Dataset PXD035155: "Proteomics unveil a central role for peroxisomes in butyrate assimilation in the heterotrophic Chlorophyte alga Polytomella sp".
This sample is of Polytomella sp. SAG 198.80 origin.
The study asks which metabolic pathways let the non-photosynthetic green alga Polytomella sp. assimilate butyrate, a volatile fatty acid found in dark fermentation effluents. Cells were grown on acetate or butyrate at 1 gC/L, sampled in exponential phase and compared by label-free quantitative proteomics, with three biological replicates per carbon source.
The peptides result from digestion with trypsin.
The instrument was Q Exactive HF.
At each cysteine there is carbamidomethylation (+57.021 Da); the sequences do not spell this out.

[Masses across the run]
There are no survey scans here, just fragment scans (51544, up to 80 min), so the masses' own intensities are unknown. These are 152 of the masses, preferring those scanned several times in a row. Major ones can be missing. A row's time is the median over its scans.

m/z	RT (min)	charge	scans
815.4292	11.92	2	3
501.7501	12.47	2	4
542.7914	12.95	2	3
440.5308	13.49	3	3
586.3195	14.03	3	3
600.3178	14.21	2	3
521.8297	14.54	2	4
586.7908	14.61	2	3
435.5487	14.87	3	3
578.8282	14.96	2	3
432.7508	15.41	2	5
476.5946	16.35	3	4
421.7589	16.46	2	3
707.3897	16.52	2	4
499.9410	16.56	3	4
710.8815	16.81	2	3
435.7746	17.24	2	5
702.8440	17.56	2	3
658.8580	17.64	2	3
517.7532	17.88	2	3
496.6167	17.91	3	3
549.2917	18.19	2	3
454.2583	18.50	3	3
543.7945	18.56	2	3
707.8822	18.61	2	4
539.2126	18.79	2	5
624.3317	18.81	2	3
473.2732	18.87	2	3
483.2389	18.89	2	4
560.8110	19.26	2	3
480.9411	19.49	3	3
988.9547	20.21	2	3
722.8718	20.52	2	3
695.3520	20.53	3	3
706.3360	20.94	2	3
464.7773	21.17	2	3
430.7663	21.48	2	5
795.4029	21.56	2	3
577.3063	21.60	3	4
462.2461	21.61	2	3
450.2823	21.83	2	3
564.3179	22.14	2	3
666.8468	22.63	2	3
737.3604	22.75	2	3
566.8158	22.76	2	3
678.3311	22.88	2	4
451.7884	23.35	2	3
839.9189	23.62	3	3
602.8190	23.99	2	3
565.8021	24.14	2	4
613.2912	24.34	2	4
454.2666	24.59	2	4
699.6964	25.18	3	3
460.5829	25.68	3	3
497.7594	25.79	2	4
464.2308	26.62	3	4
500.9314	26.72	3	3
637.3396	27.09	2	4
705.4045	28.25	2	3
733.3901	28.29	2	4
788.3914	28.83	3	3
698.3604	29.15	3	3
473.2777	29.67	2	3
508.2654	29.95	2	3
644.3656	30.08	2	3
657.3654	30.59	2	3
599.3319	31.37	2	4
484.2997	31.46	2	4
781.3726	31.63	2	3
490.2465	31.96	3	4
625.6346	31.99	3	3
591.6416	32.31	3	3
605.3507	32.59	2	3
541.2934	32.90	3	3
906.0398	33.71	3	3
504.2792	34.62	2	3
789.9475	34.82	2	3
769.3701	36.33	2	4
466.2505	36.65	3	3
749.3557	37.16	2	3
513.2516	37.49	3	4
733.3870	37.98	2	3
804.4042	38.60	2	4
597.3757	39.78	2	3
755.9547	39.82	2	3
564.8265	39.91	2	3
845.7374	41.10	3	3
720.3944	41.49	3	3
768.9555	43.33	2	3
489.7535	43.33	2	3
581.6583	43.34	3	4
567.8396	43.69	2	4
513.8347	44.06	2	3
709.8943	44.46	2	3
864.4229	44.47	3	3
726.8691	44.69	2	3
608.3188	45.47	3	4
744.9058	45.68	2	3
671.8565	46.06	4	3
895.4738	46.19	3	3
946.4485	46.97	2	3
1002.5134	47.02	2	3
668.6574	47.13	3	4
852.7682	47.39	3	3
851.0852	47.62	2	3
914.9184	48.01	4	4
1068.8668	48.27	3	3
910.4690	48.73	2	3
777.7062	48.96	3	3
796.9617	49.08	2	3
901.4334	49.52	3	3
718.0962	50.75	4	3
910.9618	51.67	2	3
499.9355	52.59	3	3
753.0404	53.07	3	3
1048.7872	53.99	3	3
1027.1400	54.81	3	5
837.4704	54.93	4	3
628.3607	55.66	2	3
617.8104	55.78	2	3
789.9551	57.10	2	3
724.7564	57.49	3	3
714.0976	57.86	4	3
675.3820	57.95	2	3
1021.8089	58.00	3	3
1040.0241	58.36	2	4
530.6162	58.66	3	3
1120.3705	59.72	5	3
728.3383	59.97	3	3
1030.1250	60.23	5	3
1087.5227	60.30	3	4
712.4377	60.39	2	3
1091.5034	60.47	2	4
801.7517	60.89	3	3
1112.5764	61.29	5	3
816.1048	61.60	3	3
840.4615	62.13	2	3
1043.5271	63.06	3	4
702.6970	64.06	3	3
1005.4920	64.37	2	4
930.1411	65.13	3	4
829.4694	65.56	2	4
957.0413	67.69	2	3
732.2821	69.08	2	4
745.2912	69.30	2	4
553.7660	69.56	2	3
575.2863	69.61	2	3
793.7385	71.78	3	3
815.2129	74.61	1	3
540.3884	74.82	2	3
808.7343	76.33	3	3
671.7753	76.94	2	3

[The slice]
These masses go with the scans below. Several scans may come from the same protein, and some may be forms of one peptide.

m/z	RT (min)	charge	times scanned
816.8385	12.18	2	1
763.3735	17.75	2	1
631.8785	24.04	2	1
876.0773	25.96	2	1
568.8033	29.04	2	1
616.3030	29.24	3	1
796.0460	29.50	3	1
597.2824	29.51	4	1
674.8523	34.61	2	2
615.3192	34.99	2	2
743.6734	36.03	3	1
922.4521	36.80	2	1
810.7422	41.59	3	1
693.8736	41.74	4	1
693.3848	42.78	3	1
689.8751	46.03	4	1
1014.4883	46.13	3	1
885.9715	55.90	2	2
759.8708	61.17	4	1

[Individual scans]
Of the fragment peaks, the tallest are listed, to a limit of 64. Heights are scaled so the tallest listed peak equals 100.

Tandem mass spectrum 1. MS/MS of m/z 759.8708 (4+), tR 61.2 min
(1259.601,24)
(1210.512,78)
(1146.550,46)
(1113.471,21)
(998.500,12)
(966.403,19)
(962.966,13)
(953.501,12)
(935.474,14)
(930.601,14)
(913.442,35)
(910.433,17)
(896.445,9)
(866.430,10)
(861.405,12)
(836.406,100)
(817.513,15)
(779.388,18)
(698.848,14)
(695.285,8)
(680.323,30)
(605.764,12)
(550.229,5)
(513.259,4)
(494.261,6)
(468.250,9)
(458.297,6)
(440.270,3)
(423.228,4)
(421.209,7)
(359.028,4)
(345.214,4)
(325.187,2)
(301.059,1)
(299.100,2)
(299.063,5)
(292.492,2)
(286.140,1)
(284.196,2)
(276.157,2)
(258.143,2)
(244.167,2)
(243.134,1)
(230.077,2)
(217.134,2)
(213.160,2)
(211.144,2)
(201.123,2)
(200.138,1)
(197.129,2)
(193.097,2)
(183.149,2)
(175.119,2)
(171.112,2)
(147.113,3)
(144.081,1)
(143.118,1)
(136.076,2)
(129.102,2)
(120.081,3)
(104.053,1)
Labelled peaks: 836.41 b14 2+; 1146.55 b10; 913.44 b16 2+; 680.32 y6; 779.39 y7; 910.43 y8; 698.85 b12 2+; 962.97 b17 2+; 998.50 b18 2+; 861.41 b7; 494.26 y4; 550.23 b4; 423.23 y3; 120.08 imm F; 147.11 y1; 129.10 y1-H2O; 171.11 VA internal; 325.19 PGVA internal; 136.08 imm Y; 276.16 y2; 211.14 PL internal; 213.16 LV internal; 183.15 PL-CO internal; 258.14 y2-H2O; 284.20 LVA internal; 286.14 VAD internal; 143.12 VA-CO internal; 104.05 imm M
Top hit: DRYDTPLVADIHFQPGVAMMVADAFEK [very strong, 99%]
From: 4-hydroxy-3-methylbut-2-en-1-yl diphosphate synthase (ferredoxin), chloroplastic (PPAR00522_LOCUS323, A0A7S0ULX5, Polytomella parva)

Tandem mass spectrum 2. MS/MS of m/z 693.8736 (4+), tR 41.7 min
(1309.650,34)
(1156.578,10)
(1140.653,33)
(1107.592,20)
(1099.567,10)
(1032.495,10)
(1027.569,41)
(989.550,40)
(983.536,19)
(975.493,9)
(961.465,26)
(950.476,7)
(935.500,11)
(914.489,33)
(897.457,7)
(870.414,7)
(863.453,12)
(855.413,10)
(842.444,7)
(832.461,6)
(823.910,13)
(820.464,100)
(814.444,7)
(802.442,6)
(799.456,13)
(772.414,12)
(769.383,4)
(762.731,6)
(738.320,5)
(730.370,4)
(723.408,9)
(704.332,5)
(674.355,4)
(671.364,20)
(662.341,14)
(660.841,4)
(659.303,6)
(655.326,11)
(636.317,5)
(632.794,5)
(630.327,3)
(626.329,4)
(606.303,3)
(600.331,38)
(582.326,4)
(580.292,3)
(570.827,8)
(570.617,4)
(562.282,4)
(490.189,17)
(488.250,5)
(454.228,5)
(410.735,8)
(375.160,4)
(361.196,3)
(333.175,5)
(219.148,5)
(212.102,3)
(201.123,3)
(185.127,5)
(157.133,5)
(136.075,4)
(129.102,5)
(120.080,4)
Labelled peaks: 1027.57 y10; 600.33 y6; 914.49 y9; 1140.65 y11; 671.36 y7; 799.46 y8; 863.45 y25 3+; 975.49 b9; 570.83 y11 2+; 897.46 y9-NH3; 842.44 b8-H2O; 814.44 y16 2+; 488.25 b5; 454.23 PGIAD internal; 333.18 y3; 129.10 y1-H2O; 157.13 a2; 185.13 b2; 120.08 imm F; 582.33 y6-H2O
Top hit: LAVGM(+15.99)PFKDVATSDAILLDKAPGIADK [strong, 90%]
From: 4-hydroxy-3-methylbut-2-en-1-yl diphosphate synthase (ferredoxin), chloroplastic (PPAR00522_LOCUS323, A0A7S0ULX5, Polytomella parva)
Likely also present: VFSLDPIPNYDPPTLAGHK [z=3] - 562.28 b5; 723.41 y7; 772.41 b7; 820.46 y8; 1309.65 y12

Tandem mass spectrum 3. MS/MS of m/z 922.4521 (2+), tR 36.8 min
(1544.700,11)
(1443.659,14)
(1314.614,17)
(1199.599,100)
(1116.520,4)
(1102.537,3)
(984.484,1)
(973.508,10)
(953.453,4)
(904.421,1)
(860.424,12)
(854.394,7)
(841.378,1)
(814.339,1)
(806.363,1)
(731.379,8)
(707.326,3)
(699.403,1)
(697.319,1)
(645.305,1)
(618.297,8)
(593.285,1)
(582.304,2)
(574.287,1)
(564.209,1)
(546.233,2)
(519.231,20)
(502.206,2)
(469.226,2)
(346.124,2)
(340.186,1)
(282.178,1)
Labelled peaks: 1199.60 y10; 519.23 y4; 1314.61 y11; 1443.66 y12; 860.42 y7; 1544.70 y13; 973.51 y8; 731.38 y6; 618.30 y5; 1102.54 y9; 502.21 y4-NH3; 469.23 PELE internal; 346.12 TED internal; 984.48 b9; 282.18 b3-H2O; 645.31 b6; 340.19 PEL internal
Top hit: VSLTEDPELEIVPCSR [very strong, 99%]
From: 4-hydroxy-3-methylbut-2-en-1-yl diphosphate synthase (ferredoxin), chloroplastic (PPAR00522_LOCUS323, A0A7S0ULX5, Polytomella parva)

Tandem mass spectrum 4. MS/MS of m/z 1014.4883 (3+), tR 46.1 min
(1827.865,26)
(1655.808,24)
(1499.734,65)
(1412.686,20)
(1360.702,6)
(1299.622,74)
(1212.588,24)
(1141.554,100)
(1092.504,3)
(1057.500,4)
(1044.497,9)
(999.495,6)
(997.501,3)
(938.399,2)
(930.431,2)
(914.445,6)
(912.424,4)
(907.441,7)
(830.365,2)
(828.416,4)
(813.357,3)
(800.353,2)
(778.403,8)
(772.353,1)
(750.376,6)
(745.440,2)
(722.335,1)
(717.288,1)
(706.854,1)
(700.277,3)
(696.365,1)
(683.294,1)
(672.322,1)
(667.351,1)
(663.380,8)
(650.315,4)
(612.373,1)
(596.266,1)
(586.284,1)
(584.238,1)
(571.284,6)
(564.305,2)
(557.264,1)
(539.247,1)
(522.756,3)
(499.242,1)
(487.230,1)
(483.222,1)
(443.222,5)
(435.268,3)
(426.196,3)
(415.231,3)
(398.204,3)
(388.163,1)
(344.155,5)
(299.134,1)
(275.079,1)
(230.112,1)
Labelled peaks: 1141.55 y9; 1299.62 y11; 1499.73 y13; 1827.87 y17; 1655.81 y15; 1212.59 y10; 1412.69 y12; 1044.50 y8; 778.40 y6; 663.38 y5; 907.44 y7; 999.50 y19 2+; 571.28 y9 2+; 914.45 y17 2+; 750.38 y13 2+; 344.16 b4; 443.22 b5; 828.42 y15 2+; 912.42 b10-NH3; 650.32 y11 2+; 522.76 y8 2+; 700.28 b8-NH3; 435.27 y3; 813.36 b9-NH3; 426.20 b5-NH3; 564.31 y4; 830.37 b9; 483.22 b6-NH3; 388.16 GGCL internal; 539.25 b7-H2O; 275.08 GGC internal; 557.26 b7; 230.11 b3; 717.29 b8; 706.85 y12 2+
Top hit: TGANVGGCLVDGLGDGVSISAPHEDVEFLR [very strong, 99%]
From: 4-hydroxy-3-methylbut-2-en-1-yl diphosphate synthase (ferredoxin), chloroplastic (PPAR00522_LOCUS323, A0A7S0ULX5, Polytomella parva)

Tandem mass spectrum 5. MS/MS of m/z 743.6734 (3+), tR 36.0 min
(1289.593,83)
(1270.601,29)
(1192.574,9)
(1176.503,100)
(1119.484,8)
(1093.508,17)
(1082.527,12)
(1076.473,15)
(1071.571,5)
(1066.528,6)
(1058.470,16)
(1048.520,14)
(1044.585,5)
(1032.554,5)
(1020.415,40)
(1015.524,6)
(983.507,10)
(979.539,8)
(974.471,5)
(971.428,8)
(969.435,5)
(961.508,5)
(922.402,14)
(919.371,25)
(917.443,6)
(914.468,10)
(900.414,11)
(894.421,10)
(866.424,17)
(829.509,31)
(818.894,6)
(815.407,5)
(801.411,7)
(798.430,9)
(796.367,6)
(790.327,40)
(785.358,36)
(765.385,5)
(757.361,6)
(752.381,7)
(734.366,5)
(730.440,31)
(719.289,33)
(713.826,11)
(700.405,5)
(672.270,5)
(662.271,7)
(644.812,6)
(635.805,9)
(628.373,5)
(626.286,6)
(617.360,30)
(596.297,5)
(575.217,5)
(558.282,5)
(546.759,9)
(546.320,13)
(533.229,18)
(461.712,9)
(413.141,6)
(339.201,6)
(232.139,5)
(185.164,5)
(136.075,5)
Labelled peaks: 1176.50 y12; 1289.59 y13; 790.33 y8; 1020.42 y10; 785.36 b6-H2O; 719.29 y7; 919.37 y9; 533.23 y5; 1093.51 b9-NH3; 713.83 y14 2+; 1192.57 b10-NH3; 546.76 b9-H2O 2+; 461.71 b7-H2O 2+; 1119.48 y11; 662.27 y6; 818.89 y16 2+; 413.14 b3-NH3; 575.22 b4-H2O; 232.14 y2; 672.27 b5-H2O; 596.30 b10-H2O 2+; 136.08 imm Y
Top hit: QWDYPLHLGVTEAGEGEDGR [very strong, 99%]
From: 4-hydroxy-3-methylbut-2-en-1-yl diphosphate synthase (ferredoxin), chloroplastic (PPAR00522_LOCUS323, A0A7S0ULX5, Polytomella parva)
Likely also present: VLTDEKEVTADSIVIATGAVAK [z=3] - 546.32 y6; 617.36 y7; 730.44 y8; 815.41 b7; 829.51 y9; 1015.52 b9

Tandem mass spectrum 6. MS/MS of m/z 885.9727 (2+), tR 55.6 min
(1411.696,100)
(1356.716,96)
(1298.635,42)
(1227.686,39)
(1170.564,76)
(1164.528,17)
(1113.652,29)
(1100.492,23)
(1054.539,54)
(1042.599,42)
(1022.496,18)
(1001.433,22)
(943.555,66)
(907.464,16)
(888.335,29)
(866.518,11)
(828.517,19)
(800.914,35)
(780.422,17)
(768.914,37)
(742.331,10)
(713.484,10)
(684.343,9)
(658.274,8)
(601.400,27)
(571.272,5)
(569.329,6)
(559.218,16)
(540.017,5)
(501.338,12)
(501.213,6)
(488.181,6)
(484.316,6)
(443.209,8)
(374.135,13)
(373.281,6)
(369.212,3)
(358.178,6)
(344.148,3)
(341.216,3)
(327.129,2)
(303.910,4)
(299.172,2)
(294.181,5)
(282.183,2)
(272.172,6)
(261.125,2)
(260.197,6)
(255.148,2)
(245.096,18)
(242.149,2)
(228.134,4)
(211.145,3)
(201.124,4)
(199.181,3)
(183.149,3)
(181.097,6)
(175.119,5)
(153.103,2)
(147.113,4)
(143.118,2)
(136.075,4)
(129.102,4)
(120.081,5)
Labelled peaks: 1356.72 y12; 943.56 y8; 1042.60 y9; 1227.69 y11; 768.91 y14-CH4SO 2+; 800.91 y14 2+; 1113.65 y10; 828.52 y7; 559.22 PM(+15.99)ENA internal; 374.14 PM(+15.99)E internal; 501.34 y4; 713.48 y6; 443.21 VDDL internal; 658.27 b6; 373.28 y3; 484.32 y4-NH3; 488.18 PM(+15.99)EN internal; 260.20 y2; 147.11 y1; 129.10 y1-H2O; 341.22 LVQ internal; 143.12 a2; 153.10 b2-H2O
Top hit: AVPM(+15.99)ENAVDDLVQLIK [very strong, 99%]
From: 4-hydroxy-3-methylbut-2-en-1-yl diphosphate synthase (ferredoxin), chloroplastic (PPAR00522_LOCUS323, A0A7S0ULX5, Polytomella parva)

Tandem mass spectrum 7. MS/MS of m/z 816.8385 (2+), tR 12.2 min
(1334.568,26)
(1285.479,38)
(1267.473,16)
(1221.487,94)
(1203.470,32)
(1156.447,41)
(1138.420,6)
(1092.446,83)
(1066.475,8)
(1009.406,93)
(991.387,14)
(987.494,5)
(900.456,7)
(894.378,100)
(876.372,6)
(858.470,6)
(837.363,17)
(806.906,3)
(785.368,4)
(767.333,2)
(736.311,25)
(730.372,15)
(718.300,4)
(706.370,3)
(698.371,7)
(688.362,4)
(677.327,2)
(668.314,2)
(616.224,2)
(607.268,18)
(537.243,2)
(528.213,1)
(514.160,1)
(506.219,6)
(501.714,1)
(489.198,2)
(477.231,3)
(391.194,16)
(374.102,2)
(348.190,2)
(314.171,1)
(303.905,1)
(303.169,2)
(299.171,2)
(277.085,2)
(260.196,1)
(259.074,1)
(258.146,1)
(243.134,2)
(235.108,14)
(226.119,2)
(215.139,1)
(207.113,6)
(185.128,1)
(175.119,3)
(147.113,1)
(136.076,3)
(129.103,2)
Labelled peaks: 894.38 y8; 1221.49 y11-CH4SO; 1009.41 y9; 1092.45 y10-CH4SO; 1156.45 y10; 1285.48 y11; 1334.57 y12-CH4SO; 736.31 y6; 607.27 y5; 837.36 y7; 1267.47 y11-H2O; 391.19 y3; 235.11 b2; 991.39 y9-H2O; 207.11 a2; 1138.42 y10-H2O; 506.22 y4; 876.37 y8-H2O; 718.30 y6-H2O; 477.23 b4; 136.08 imm Y; 175.12 y1; 243.13 IE internal; 348.19 b3; 489.20 y4-NH3; 277.09 EM(+15.99) internal; 259.07 EM(+15.99)-H2O internal; 215.14 IE-CO internal; 314.17 AIE internal; 185.13 AI internal
Top hit: YAIEM(+15.99)DGTETDSER [very strong, 99%]
From: 4-hydroxy-3-methylbut-2-en-1-yl diphosphate synthase (ferredoxin), chloroplastic (PPAR00522_LOCUS323, A0A7S0ULX5, Polytomella parva)

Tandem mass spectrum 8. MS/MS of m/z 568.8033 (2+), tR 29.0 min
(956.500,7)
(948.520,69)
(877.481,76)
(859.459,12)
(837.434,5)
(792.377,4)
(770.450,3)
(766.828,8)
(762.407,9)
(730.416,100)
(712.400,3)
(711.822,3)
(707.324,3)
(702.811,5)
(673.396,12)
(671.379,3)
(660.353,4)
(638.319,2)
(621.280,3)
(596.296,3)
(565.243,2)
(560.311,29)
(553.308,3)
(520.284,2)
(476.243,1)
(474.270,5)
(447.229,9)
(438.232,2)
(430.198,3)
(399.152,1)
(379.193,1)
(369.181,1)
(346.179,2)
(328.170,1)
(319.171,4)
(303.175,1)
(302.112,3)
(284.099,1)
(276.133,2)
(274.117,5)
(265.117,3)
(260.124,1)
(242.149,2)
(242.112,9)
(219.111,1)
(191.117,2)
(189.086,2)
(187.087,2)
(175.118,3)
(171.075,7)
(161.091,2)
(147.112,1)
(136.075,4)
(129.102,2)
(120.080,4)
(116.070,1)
Labelled peaks: 730.42 y7; 877.48 y8; 948.52 y9; 560.31 y5; 673.40 y6; 242.11 b3-H2O; 447.23 y4; 171.08 b2-H2O; 319.17 y3; 120.08 imm F; 712.40 y7-H2O; 175.12 y1; 430.20 y4-NH3; 191.12 AF-CO internal; 242.15 LQ internal; 189.09 b2; 161.09 a2; 276.13 AFG internal; 260.12 b3; 219.11 AF internal
Top hit: STAFGLLQGSR [very strong, 99%]
From: 4-hydroxy-3-methylbut-2-en-1-yl diphosphate synthase (ferredoxin), chloroplastic (PPAR00522_LOCUS323, A0A7S0ULX5, Polytomella parva)

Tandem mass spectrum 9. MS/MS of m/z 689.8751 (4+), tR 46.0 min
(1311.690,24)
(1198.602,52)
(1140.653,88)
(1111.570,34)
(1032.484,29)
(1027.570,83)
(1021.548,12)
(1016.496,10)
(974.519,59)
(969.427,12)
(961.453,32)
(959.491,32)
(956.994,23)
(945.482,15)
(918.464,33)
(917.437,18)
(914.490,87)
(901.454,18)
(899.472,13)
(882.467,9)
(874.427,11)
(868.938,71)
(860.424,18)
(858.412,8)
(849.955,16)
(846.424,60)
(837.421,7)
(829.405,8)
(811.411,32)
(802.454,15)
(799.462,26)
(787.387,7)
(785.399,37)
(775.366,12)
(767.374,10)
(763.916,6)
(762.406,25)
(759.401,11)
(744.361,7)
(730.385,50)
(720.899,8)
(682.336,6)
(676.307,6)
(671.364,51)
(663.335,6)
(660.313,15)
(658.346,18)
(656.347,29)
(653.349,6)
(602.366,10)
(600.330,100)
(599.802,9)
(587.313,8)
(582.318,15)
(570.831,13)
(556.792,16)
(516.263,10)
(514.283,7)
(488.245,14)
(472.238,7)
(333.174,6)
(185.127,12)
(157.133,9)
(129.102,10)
Against scan 2, this peptide measures about 15.99 Da lighter. Shared peaks include scan 2's y3, y6, y7, y8, y9, y10, y11 and y11 2+. Moved by the same mass: scan 2's b9 to 959.49.
Labelled peaks: 600.33 y6; 1140.65 y11; 914.49 y9; 1027.57 y10; 671.36 y7; 1111.57 b11-H2O; 959.49 b9; 799.46 y8; 762.41 y22 3+; 956.99 y19 2+; 658.35 PFKDVA internal; 849.96 y17 2+; 556.79 b11-NH3 2+; 582.32 y6-H2O; 488.25 PFKD internal; 570.83 y11 2+; 185.13 b2; 129.10 y1-H2O; 157.13 a2; 587.31 PFKDV internal; 514.28 y10 2+; 653.35 y7-H2O; 333.17 y3; 763.92 y15 2+
Top hit: LAVGMPFKDVATSDAILLDKAPGIADK [strong, 90%]
From: 4-hydroxy-3-methylbut-2-en-1-yl diphosphate synthase (ferredoxin), chloroplastic (PPAR00522_LOCUS323, A0A7S0ULX5, Polytomella parva)
Likely also present: LKDVEAEMVNYFLSHKDEASVGLR [z=4] - 785.40 b7; 846.42 y8; 974.52 y9; 1198.60 y11; 1311.69 y12

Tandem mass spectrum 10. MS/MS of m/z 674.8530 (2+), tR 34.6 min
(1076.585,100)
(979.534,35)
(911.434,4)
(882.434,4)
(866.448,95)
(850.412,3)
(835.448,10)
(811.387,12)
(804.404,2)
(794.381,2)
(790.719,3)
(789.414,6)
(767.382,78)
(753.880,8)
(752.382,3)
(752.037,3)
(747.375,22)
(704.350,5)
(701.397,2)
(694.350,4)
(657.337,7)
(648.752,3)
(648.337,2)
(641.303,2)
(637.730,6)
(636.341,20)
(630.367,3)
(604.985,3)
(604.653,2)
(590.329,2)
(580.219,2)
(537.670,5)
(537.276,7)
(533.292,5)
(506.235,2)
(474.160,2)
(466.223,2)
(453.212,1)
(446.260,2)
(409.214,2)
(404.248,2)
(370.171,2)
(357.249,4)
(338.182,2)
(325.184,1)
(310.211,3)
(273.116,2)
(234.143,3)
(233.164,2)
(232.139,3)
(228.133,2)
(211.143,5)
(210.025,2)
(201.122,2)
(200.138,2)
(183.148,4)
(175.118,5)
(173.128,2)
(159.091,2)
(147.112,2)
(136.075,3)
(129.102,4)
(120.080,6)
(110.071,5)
Labelled peaks: 1076.59 y9; 866.45 y7; 767.38 y6; 979.53 y8; 636.34 y5; 537.28 y4; 175.12 y1; 211.14 PL internal; 183.15 PL-CO internal; 310.21 PLV internal; 136.08 imm Y; 370.17 b4; 273.12 b3; 228.13 VQ internal; 200.14 VQ-CO internal; 466.22 b5-NH3; 338.18 y2; 409.21 y3; 325.18 NPL internal
Top hit: ASNPLVMVQAYR [very strong, 99%]
From: 4-hydroxy-3-methylbut-2-en-1-yl diphosphate synthase (ferredoxin), chloroplastic (PPAR00522_LOCUS323, A0A7S0ULX5, Polytomella parva)

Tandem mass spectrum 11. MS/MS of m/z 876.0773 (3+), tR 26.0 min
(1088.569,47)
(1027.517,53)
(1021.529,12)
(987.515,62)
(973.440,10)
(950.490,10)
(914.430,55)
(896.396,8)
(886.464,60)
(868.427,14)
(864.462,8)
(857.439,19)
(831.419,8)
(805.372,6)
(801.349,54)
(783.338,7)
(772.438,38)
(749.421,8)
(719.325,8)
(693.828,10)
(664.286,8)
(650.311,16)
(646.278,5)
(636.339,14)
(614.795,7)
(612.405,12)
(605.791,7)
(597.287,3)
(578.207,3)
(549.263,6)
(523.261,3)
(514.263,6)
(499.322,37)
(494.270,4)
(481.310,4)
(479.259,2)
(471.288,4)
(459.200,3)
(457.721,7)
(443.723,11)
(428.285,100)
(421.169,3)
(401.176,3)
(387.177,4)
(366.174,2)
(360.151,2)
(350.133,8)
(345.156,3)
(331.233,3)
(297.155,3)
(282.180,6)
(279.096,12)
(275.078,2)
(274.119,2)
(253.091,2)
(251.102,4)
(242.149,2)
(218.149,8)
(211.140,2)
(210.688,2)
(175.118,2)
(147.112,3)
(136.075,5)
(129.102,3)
Labelled peaks: none
Top hit: unknown

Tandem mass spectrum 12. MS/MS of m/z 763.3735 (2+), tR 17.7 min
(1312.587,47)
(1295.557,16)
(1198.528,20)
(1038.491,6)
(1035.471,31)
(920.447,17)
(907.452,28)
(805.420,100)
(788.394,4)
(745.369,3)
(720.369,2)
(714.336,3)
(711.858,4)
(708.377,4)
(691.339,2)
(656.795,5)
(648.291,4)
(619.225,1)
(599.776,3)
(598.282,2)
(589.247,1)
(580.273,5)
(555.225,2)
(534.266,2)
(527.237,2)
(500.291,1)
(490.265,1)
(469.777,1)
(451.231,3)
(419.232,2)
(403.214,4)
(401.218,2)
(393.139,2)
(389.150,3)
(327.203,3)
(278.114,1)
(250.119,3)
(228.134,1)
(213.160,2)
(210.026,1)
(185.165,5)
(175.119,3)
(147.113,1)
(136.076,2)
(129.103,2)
Labelled peaks: 805.42 y6; 1312.59 y10; 1035.47 y8; 1198.53 y9; 920.45 y7; 1295.56 y10-NH3; 656.80 y10 2+; 580.27 y4; 185.17 a2; 403.21 y6 2+; 788.39 y6-NH3; 648.29 y10-NH3 2+; 708.38 y5; 599.78 y9 2+; 175.12 y1; 451.23 y3; 327.20 b3; 250.12 NY-CO internal; 213.16 b2; 136.08 imm Y; 393.14 NYD internal; 691.34 y5-NH3; 278.11 NY internal; 228.13 IN internal; 490.27 b4
Top hit: VINYDDPKEFER as its M+1 isotope [very strong, 99%]
From: 4-hydroxy-3-methylbut-2-en-1-yl diphosphate synthase (ferredoxin), chloroplastic (PPAR00522_LOCUS323, A0A7S0ULX5, Polytomella parva)

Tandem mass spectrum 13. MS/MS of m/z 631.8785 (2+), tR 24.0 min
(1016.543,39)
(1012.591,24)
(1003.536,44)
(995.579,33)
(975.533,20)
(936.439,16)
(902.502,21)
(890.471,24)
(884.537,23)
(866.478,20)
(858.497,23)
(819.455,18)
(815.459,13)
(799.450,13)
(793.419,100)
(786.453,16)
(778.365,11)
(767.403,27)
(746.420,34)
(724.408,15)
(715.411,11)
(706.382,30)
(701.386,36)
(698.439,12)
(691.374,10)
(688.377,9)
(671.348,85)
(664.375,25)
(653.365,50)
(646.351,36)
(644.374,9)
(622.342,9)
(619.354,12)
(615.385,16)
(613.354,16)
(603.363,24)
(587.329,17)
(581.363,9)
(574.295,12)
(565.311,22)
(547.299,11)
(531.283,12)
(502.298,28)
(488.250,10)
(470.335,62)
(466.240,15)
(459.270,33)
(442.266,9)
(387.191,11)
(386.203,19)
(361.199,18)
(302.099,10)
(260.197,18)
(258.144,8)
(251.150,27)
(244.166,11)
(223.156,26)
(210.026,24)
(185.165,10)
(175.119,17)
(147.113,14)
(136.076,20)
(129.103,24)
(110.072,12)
Labelled peaks: 793.42 b7; 470.34 y4; 995.58 y9-NH3; 251.15 b2; 223.16 a2; 664.38 b6; 129.10 y1-H2O; 1012.59 y9; 890.47 b8; 884.54 y8; 565.31 b5; 260.20 y2; 361.20 b3-H2O; 466.24 b4; 147.11 y1; 110.07 imm H; 698.44 y6; 547.30 b5-H2O; 581.36 y5-H2O
Top hit: HLQSVVEPLLK [very strong, 99%]
From: Eukaryotic translation initiation factor 3 subunit E N-terminal domain-containing protein (PPAR00522_LOCUS4385, A0A7S0YBW3, Polytomella parva)

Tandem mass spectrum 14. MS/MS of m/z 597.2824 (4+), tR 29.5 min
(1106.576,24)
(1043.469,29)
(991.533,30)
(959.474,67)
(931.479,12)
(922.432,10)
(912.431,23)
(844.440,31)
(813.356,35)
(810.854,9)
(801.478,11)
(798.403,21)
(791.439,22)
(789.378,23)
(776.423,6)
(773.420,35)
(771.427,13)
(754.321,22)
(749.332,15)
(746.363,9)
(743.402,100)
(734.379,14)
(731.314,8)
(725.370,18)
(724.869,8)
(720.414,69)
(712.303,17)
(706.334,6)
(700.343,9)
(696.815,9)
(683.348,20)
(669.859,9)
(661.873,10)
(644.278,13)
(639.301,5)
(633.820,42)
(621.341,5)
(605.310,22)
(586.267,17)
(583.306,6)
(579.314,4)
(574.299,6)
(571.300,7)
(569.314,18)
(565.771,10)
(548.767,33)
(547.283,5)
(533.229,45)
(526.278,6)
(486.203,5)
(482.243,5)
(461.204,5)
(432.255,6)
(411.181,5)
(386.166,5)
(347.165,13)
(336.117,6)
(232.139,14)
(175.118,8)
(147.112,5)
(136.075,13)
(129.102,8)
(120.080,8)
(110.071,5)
Labelled peaks: 959.47 b7; 533.23 y5; 633.82 b10 2+; 548.77 b8 2+; 605.31 b9 2+; 798.40 b13 2+; 683.35 b11 2+; 725.37 b12-NH3 2+; 586.27 b4; 749.33 b5; 232.14 y2; 136.08 imm Y; 347.17 y3; 931.48 a7; 724.87 b12-H2O 2+; 175.12 y1; 110.07 imm H
Top hit: RQWDYPLHLGVTEAGEGEDGR as its M+1 isotope [very strong, 99%]
From: 4-hydroxy-3-methylbut-2-en-1-yl diphosphate synthase (ferredoxin), chloroplastic (PPAR00522_LOCUS323, A0A7S0ULX5, Polytomella parva)

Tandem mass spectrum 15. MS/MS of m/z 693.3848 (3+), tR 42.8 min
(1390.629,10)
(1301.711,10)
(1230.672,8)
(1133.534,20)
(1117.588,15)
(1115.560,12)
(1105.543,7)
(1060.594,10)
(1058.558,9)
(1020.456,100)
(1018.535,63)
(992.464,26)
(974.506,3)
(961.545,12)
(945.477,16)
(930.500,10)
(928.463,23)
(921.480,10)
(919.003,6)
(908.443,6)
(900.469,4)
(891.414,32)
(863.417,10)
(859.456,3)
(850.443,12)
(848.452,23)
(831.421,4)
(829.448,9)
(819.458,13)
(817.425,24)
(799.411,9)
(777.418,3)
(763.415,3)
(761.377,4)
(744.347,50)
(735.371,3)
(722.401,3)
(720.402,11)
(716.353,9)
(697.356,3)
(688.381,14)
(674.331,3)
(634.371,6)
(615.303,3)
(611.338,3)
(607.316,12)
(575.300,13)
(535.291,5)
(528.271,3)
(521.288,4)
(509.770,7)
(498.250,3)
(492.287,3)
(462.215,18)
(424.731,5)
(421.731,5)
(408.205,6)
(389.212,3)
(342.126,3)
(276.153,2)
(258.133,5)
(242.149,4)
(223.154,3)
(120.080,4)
Labelled peaks: 1018.54 y10; 848.45 b8; 1117.59 y11; 961.55 b9; 850.44 y8; 921.48 y9; 1301.71 y13; 1060.59 b10; 1230.67 y12; 509.77 y10 2+; 634.37 y6; 408.21 y4; 919.00 y18 2+; 424.73 b8 2+; 521.29 y5; 831.42 b8-NH3; 242.15 b2; 777.42 b7; 389.21 b7 2+; 611.34 PASELL internal; 974.51 y19-NH3 2+; 763.42 y7; 498.25 PASEL internal
Top hit: LQDIGLHAIVPASELLSSSK [very strong, 99%]
From: 4-hydroxy-3-methylbut-2-en-1-yl diphosphate synthase (ferredoxin), chloroplastic (PPAR00522_LOCUS323, A0A7S0ULX5, Polytomella parva)
Likely also present: RLEESEFELQELLGEEK [z=3] - 276.15 y2; 462.22 y4; 528.27 b4; 575.30 y5; 615.30 b5; 688.38 y6; 744.35 b6; 817.43 y7; 891.41 b7; 945.48 y8; 1020.46 b8; 1058.56 y9; 1133.53 b9; 1390.63 b11

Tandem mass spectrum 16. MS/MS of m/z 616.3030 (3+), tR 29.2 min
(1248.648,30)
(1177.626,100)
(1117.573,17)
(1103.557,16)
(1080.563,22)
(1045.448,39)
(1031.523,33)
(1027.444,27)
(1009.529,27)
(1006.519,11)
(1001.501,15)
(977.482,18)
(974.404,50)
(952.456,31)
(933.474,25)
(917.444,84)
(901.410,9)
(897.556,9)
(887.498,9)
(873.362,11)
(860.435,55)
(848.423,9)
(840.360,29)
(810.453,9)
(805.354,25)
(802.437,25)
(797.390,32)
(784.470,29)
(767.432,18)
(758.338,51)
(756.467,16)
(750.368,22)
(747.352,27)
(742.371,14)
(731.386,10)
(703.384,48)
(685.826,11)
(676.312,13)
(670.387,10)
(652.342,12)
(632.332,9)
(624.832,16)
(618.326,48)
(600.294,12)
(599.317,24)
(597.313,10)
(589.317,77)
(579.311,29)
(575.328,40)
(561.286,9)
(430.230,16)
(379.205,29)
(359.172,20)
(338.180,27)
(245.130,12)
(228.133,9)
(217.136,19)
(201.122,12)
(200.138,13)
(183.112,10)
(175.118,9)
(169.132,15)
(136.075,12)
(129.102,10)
Labelled peaks: 758.34 y6; 974.40 y8; 703.38 b7; 575.33 b6; 1045.45 y9; 379.21 b4; 1027.44 y9-H2O; 338.18 y2; 802.44 b8; 136.08 imm Y; 873.36 y7; 175.12 y1
Top hit: HGALPVQVATDGTFDYR [very strong, 99%]
From: 4-hydroxy-3-methylbut-2-en-1-yl diphosphate synthase (ferredoxin), chloroplastic (PPAR00522_LOCUS323, A0A7S0ULX5, Polytomella parva)

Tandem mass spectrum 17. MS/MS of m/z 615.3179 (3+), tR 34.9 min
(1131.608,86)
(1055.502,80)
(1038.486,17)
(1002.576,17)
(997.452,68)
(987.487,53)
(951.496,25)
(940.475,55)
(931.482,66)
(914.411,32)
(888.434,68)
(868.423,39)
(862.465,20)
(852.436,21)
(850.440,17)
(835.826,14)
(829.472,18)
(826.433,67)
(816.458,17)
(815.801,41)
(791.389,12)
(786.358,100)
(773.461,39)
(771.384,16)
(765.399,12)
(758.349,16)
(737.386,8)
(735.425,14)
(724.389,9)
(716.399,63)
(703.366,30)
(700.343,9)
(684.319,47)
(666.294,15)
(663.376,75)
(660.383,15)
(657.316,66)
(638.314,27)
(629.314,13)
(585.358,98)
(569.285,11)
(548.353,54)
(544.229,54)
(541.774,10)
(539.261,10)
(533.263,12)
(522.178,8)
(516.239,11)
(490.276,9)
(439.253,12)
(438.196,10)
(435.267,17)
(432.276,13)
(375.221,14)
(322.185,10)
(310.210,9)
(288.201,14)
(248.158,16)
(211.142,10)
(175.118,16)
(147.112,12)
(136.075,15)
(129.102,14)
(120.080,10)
Labelled peaks: 786.36 b6; 585.36 y5; 997.45 b8-H2O; 657.32 b5; 716.40 y6; 544.23 b4; 914.41 b7; 829.47 y7; 771.38 y13-NH3 2+; 375.22 y3; 129.10 y1-H2O; 147.11 y1; 439.25 PLVE internal; 516.24 a4; 310.21 PLV internal
Top hit: EREEIEQTLMPLVEK [very strong, 99%]
From: 4-hydroxy-3-methylbut-2-en-1-yl diphosphate synthase (ferredoxin), chloroplastic (PPAR00522_LOCUS323, A0A7S0ULX5, Polytomella parva)

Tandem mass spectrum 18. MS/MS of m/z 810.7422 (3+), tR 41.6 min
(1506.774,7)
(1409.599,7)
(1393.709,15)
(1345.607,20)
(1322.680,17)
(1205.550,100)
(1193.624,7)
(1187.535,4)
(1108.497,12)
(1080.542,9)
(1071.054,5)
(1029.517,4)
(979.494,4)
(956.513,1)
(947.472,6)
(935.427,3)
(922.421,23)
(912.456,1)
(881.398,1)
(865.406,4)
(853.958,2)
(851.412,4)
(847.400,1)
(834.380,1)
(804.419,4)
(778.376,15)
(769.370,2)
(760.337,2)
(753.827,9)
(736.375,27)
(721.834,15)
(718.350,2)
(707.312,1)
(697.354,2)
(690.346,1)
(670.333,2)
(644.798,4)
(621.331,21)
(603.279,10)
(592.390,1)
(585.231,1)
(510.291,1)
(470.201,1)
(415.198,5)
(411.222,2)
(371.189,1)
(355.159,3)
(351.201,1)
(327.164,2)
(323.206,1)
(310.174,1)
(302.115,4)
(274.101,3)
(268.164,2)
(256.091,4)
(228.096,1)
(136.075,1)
Labelled peaks: 736.38 y6; 621.33 y5-H2O; 1322.68 y11; 1393.71 y12; 1080.54 y9; 1193.62 y10; 1506.77 y13; 804.42 y14 2+; 851.41 y7; 1029.52 y18 2+; 979.49 y8; 256.09 b3-H2O; 274.10 b3; 355.16 b4-H2O; 411.22 y3; 697.35 y12 2+; 853.96 y15 2+; 510.29 y4; 834.38 y7-NH3; 310.17 y2; 136.08 imm Y
Top hit: DGTVYSTVTLAELTKDPEVTYK [very strong, 99%]
From: 4-hydroxy-3-methylbut-2-en-1-yl diphosphate synthase (ferredoxin), chloroplastic (PPAR00522_LOCUS323, A0A7S0ULX5, Polytomella parva)

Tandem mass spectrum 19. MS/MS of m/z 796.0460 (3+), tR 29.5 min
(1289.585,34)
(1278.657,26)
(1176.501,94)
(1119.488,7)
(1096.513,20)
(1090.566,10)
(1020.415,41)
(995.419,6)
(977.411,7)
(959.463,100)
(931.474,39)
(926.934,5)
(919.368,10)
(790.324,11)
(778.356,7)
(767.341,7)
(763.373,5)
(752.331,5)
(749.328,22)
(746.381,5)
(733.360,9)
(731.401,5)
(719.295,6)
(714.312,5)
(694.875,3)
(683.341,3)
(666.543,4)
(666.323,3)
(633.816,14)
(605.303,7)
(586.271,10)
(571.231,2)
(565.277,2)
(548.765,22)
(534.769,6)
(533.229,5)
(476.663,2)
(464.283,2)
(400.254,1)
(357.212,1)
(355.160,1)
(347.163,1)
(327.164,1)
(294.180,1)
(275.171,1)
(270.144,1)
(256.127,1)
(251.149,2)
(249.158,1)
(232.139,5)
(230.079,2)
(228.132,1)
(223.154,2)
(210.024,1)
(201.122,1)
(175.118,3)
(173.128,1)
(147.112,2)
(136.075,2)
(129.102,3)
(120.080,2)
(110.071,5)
Labelled peaks: 959.46 b7; 1176.50 y12; 1020.42 y10; 931.47 a7; 1289.59 y13; 749.33 b5; 548.77 b8 2+; 1096.51 b8; 633.82 b10 2+; 790.32 y8; 919.37 y9; 586.27 b4; 605.30 b9 2+; 1119.49 y11; 719.30 y7; 926.93 b16 2+; 110.07 imm H; 533.23 y5; 232.14 y2; 683.34 b11 2+; 175.12 y1; 136.08 imm Y; 251.15 LH internal; 223.15 LH-CO internal; 173.13 VT-CO internal; 201.12 VT internal; 347.16 y3
Top hit: RQWDYPLHLGVTEAGEGEDGR as its M+1 isotope [very strong, 99%]
From: 4-hydroxy-3-methylbut-2-en-1-yl diphosphate synthase (ferredoxin), chloroplastic (PPAR00522_LOCUS323, A0A7S0ULX5, Polytomella parva)

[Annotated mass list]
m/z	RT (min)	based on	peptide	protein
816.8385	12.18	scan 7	YAIEM(+15.99)DGTETDSER	4-hydroxy-3-methylbut-2-en-1-yl diphosphate synthase (ferredoxin), chloroplastic (A0A7S0ULX5)
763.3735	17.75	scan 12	VINYDDPKEFER as its M+1 isotope	4-hydroxy-3-methylbut-2-en-1-yl diphosphate synthase (ferredoxin), chloroplastic (A0A7S0ULX5)
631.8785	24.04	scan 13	HLQSVVEPLLK	Eukaryotic translation initiation factor 3 subunit E N-terminal domain-containing protein (A0A7S0YBW3)
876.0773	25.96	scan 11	unlabelled	-
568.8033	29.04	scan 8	STAFGLLQGSR	4-hydroxy-3-methylbut-2-en-1-yl diphosphate synthase (ferredoxin), chloroplastic (A0A7S0ULX5)
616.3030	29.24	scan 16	HGALPVQVATDGTFDYR	4-hydroxy-3-methylbut-2-en-1-yl diphosphate synthase (ferredoxin), chloroplastic (A0A7S0ULX5)
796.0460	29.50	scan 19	RQWDYPLHLGVTEAGEGEDGR as its M+1 isotope	4-hydroxy-3-methylbut-2-en-1-yl diphosphate synthase (ferredoxin), chloroplastic (A0A7S0ULX5)
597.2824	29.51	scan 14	RQWDYPLHLGVTEAGEGEDGR as its M+1 isotope	4-hydroxy-3-methylbut-2-en-1-yl diphosphate synthase (ferredoxin), chloroplastic (A0A7S0ULX5)
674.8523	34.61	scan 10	ASNPLVMVQAYR	4-hydroxy-3-methylbut-2-en-1-yl diphosphate synthase (ferredoxin), chloroplastic (A0A7S0ULX5)
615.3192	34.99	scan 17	EREEIEQTLMPLVEK	4-hydroxy-3-methylbut-2-en-1-yl diphosphate synthase (ferredoxin), chloroplastic (A0A7S0ULX5)
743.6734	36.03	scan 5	QWDYPLHLGVTEAGEGEDGR	4-hydroxy-3-methylbut-2-en-1-yl diphosphate synthase (ferredoxin), chloroplastic (A0A7S0ULX5)
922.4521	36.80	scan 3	VSLTEDPELEIVPCSR	4-hydroxy-3-methylbut-2-en-1-yl diphosphate synthase (ferredoxin), chloroplastic (A0A7S0ULX5)
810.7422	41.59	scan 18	DGTVYSTVTLAELTKDPEVTYK	4-hydroxy-3-methylbut-2-en-1-yl diphosphate synthase (ferredoxin), chloroplastic (A0A7S0ULX5)
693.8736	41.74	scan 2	LAVGM(+15.99)PFKDVATSDAILLDKAPGIADK	4-hydroxy-3-methylbut-2-en-1-yl diphosphate synthase (ferredoxin), chloroplastic (A0A7S0ULX5)
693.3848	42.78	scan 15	LQDIGLHAIVPASELLSSSK	4-hydroxy-3-methylbut-2-en-1-yl diphosphate synthase (ferredoxin), chloroplastic (A0A7S0ULX5)
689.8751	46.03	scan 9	LAVGMPFKDVATSDAILLDKAPGIADK	4-hydroxy-3-methylbut-2-en-1-yl diphosphate synthase (ferredoxin), chloroplastic (A0A7S0ULX5)
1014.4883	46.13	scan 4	TGANVGGCLVDGLGDGVSISAPHEDVEFLR	4-hydroxy-3-methylbut-2-en-1-yl diphosphate synthase (ferredoxin), chloroplastic (A0A7S0ULX5)
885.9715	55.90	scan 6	AVPM(+15.99)ENAVDDLVQLIK	4-hydroxy-3-methylbut-2-en-1-yl diphosphate synthase (ferredoxin), chloroplastic (A0A7S0ULX5)
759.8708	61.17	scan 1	DRYDTPLVADIHFQPGVAMMVADAFEK	4-hydroxy-3-methylbut-2-en-1-yl diphosphate synthase (ferredoxin), chloroplastic (A0A7S0ULX5)

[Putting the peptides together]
- Scans 1, 2, 3, 4, 5, 6, 7, 8, 9, 10, 12, 14, 15, 16, 17, 18 and 19: 15 peptides of 4-hydroxy-3-methylbut-2-en-1-yl diphosphate synthase (ferredoxin), chloroplastic (PPAR00522_LOCUS323, A0A7S0ULX5, Polytomella parva). These scans cover residues 109-135, 152-178, 235-246, 255-275, 296-311, 344-360, 366-387, 393-419, 428-447, 483-496, 556-596 and 676-691 of its 701 residues.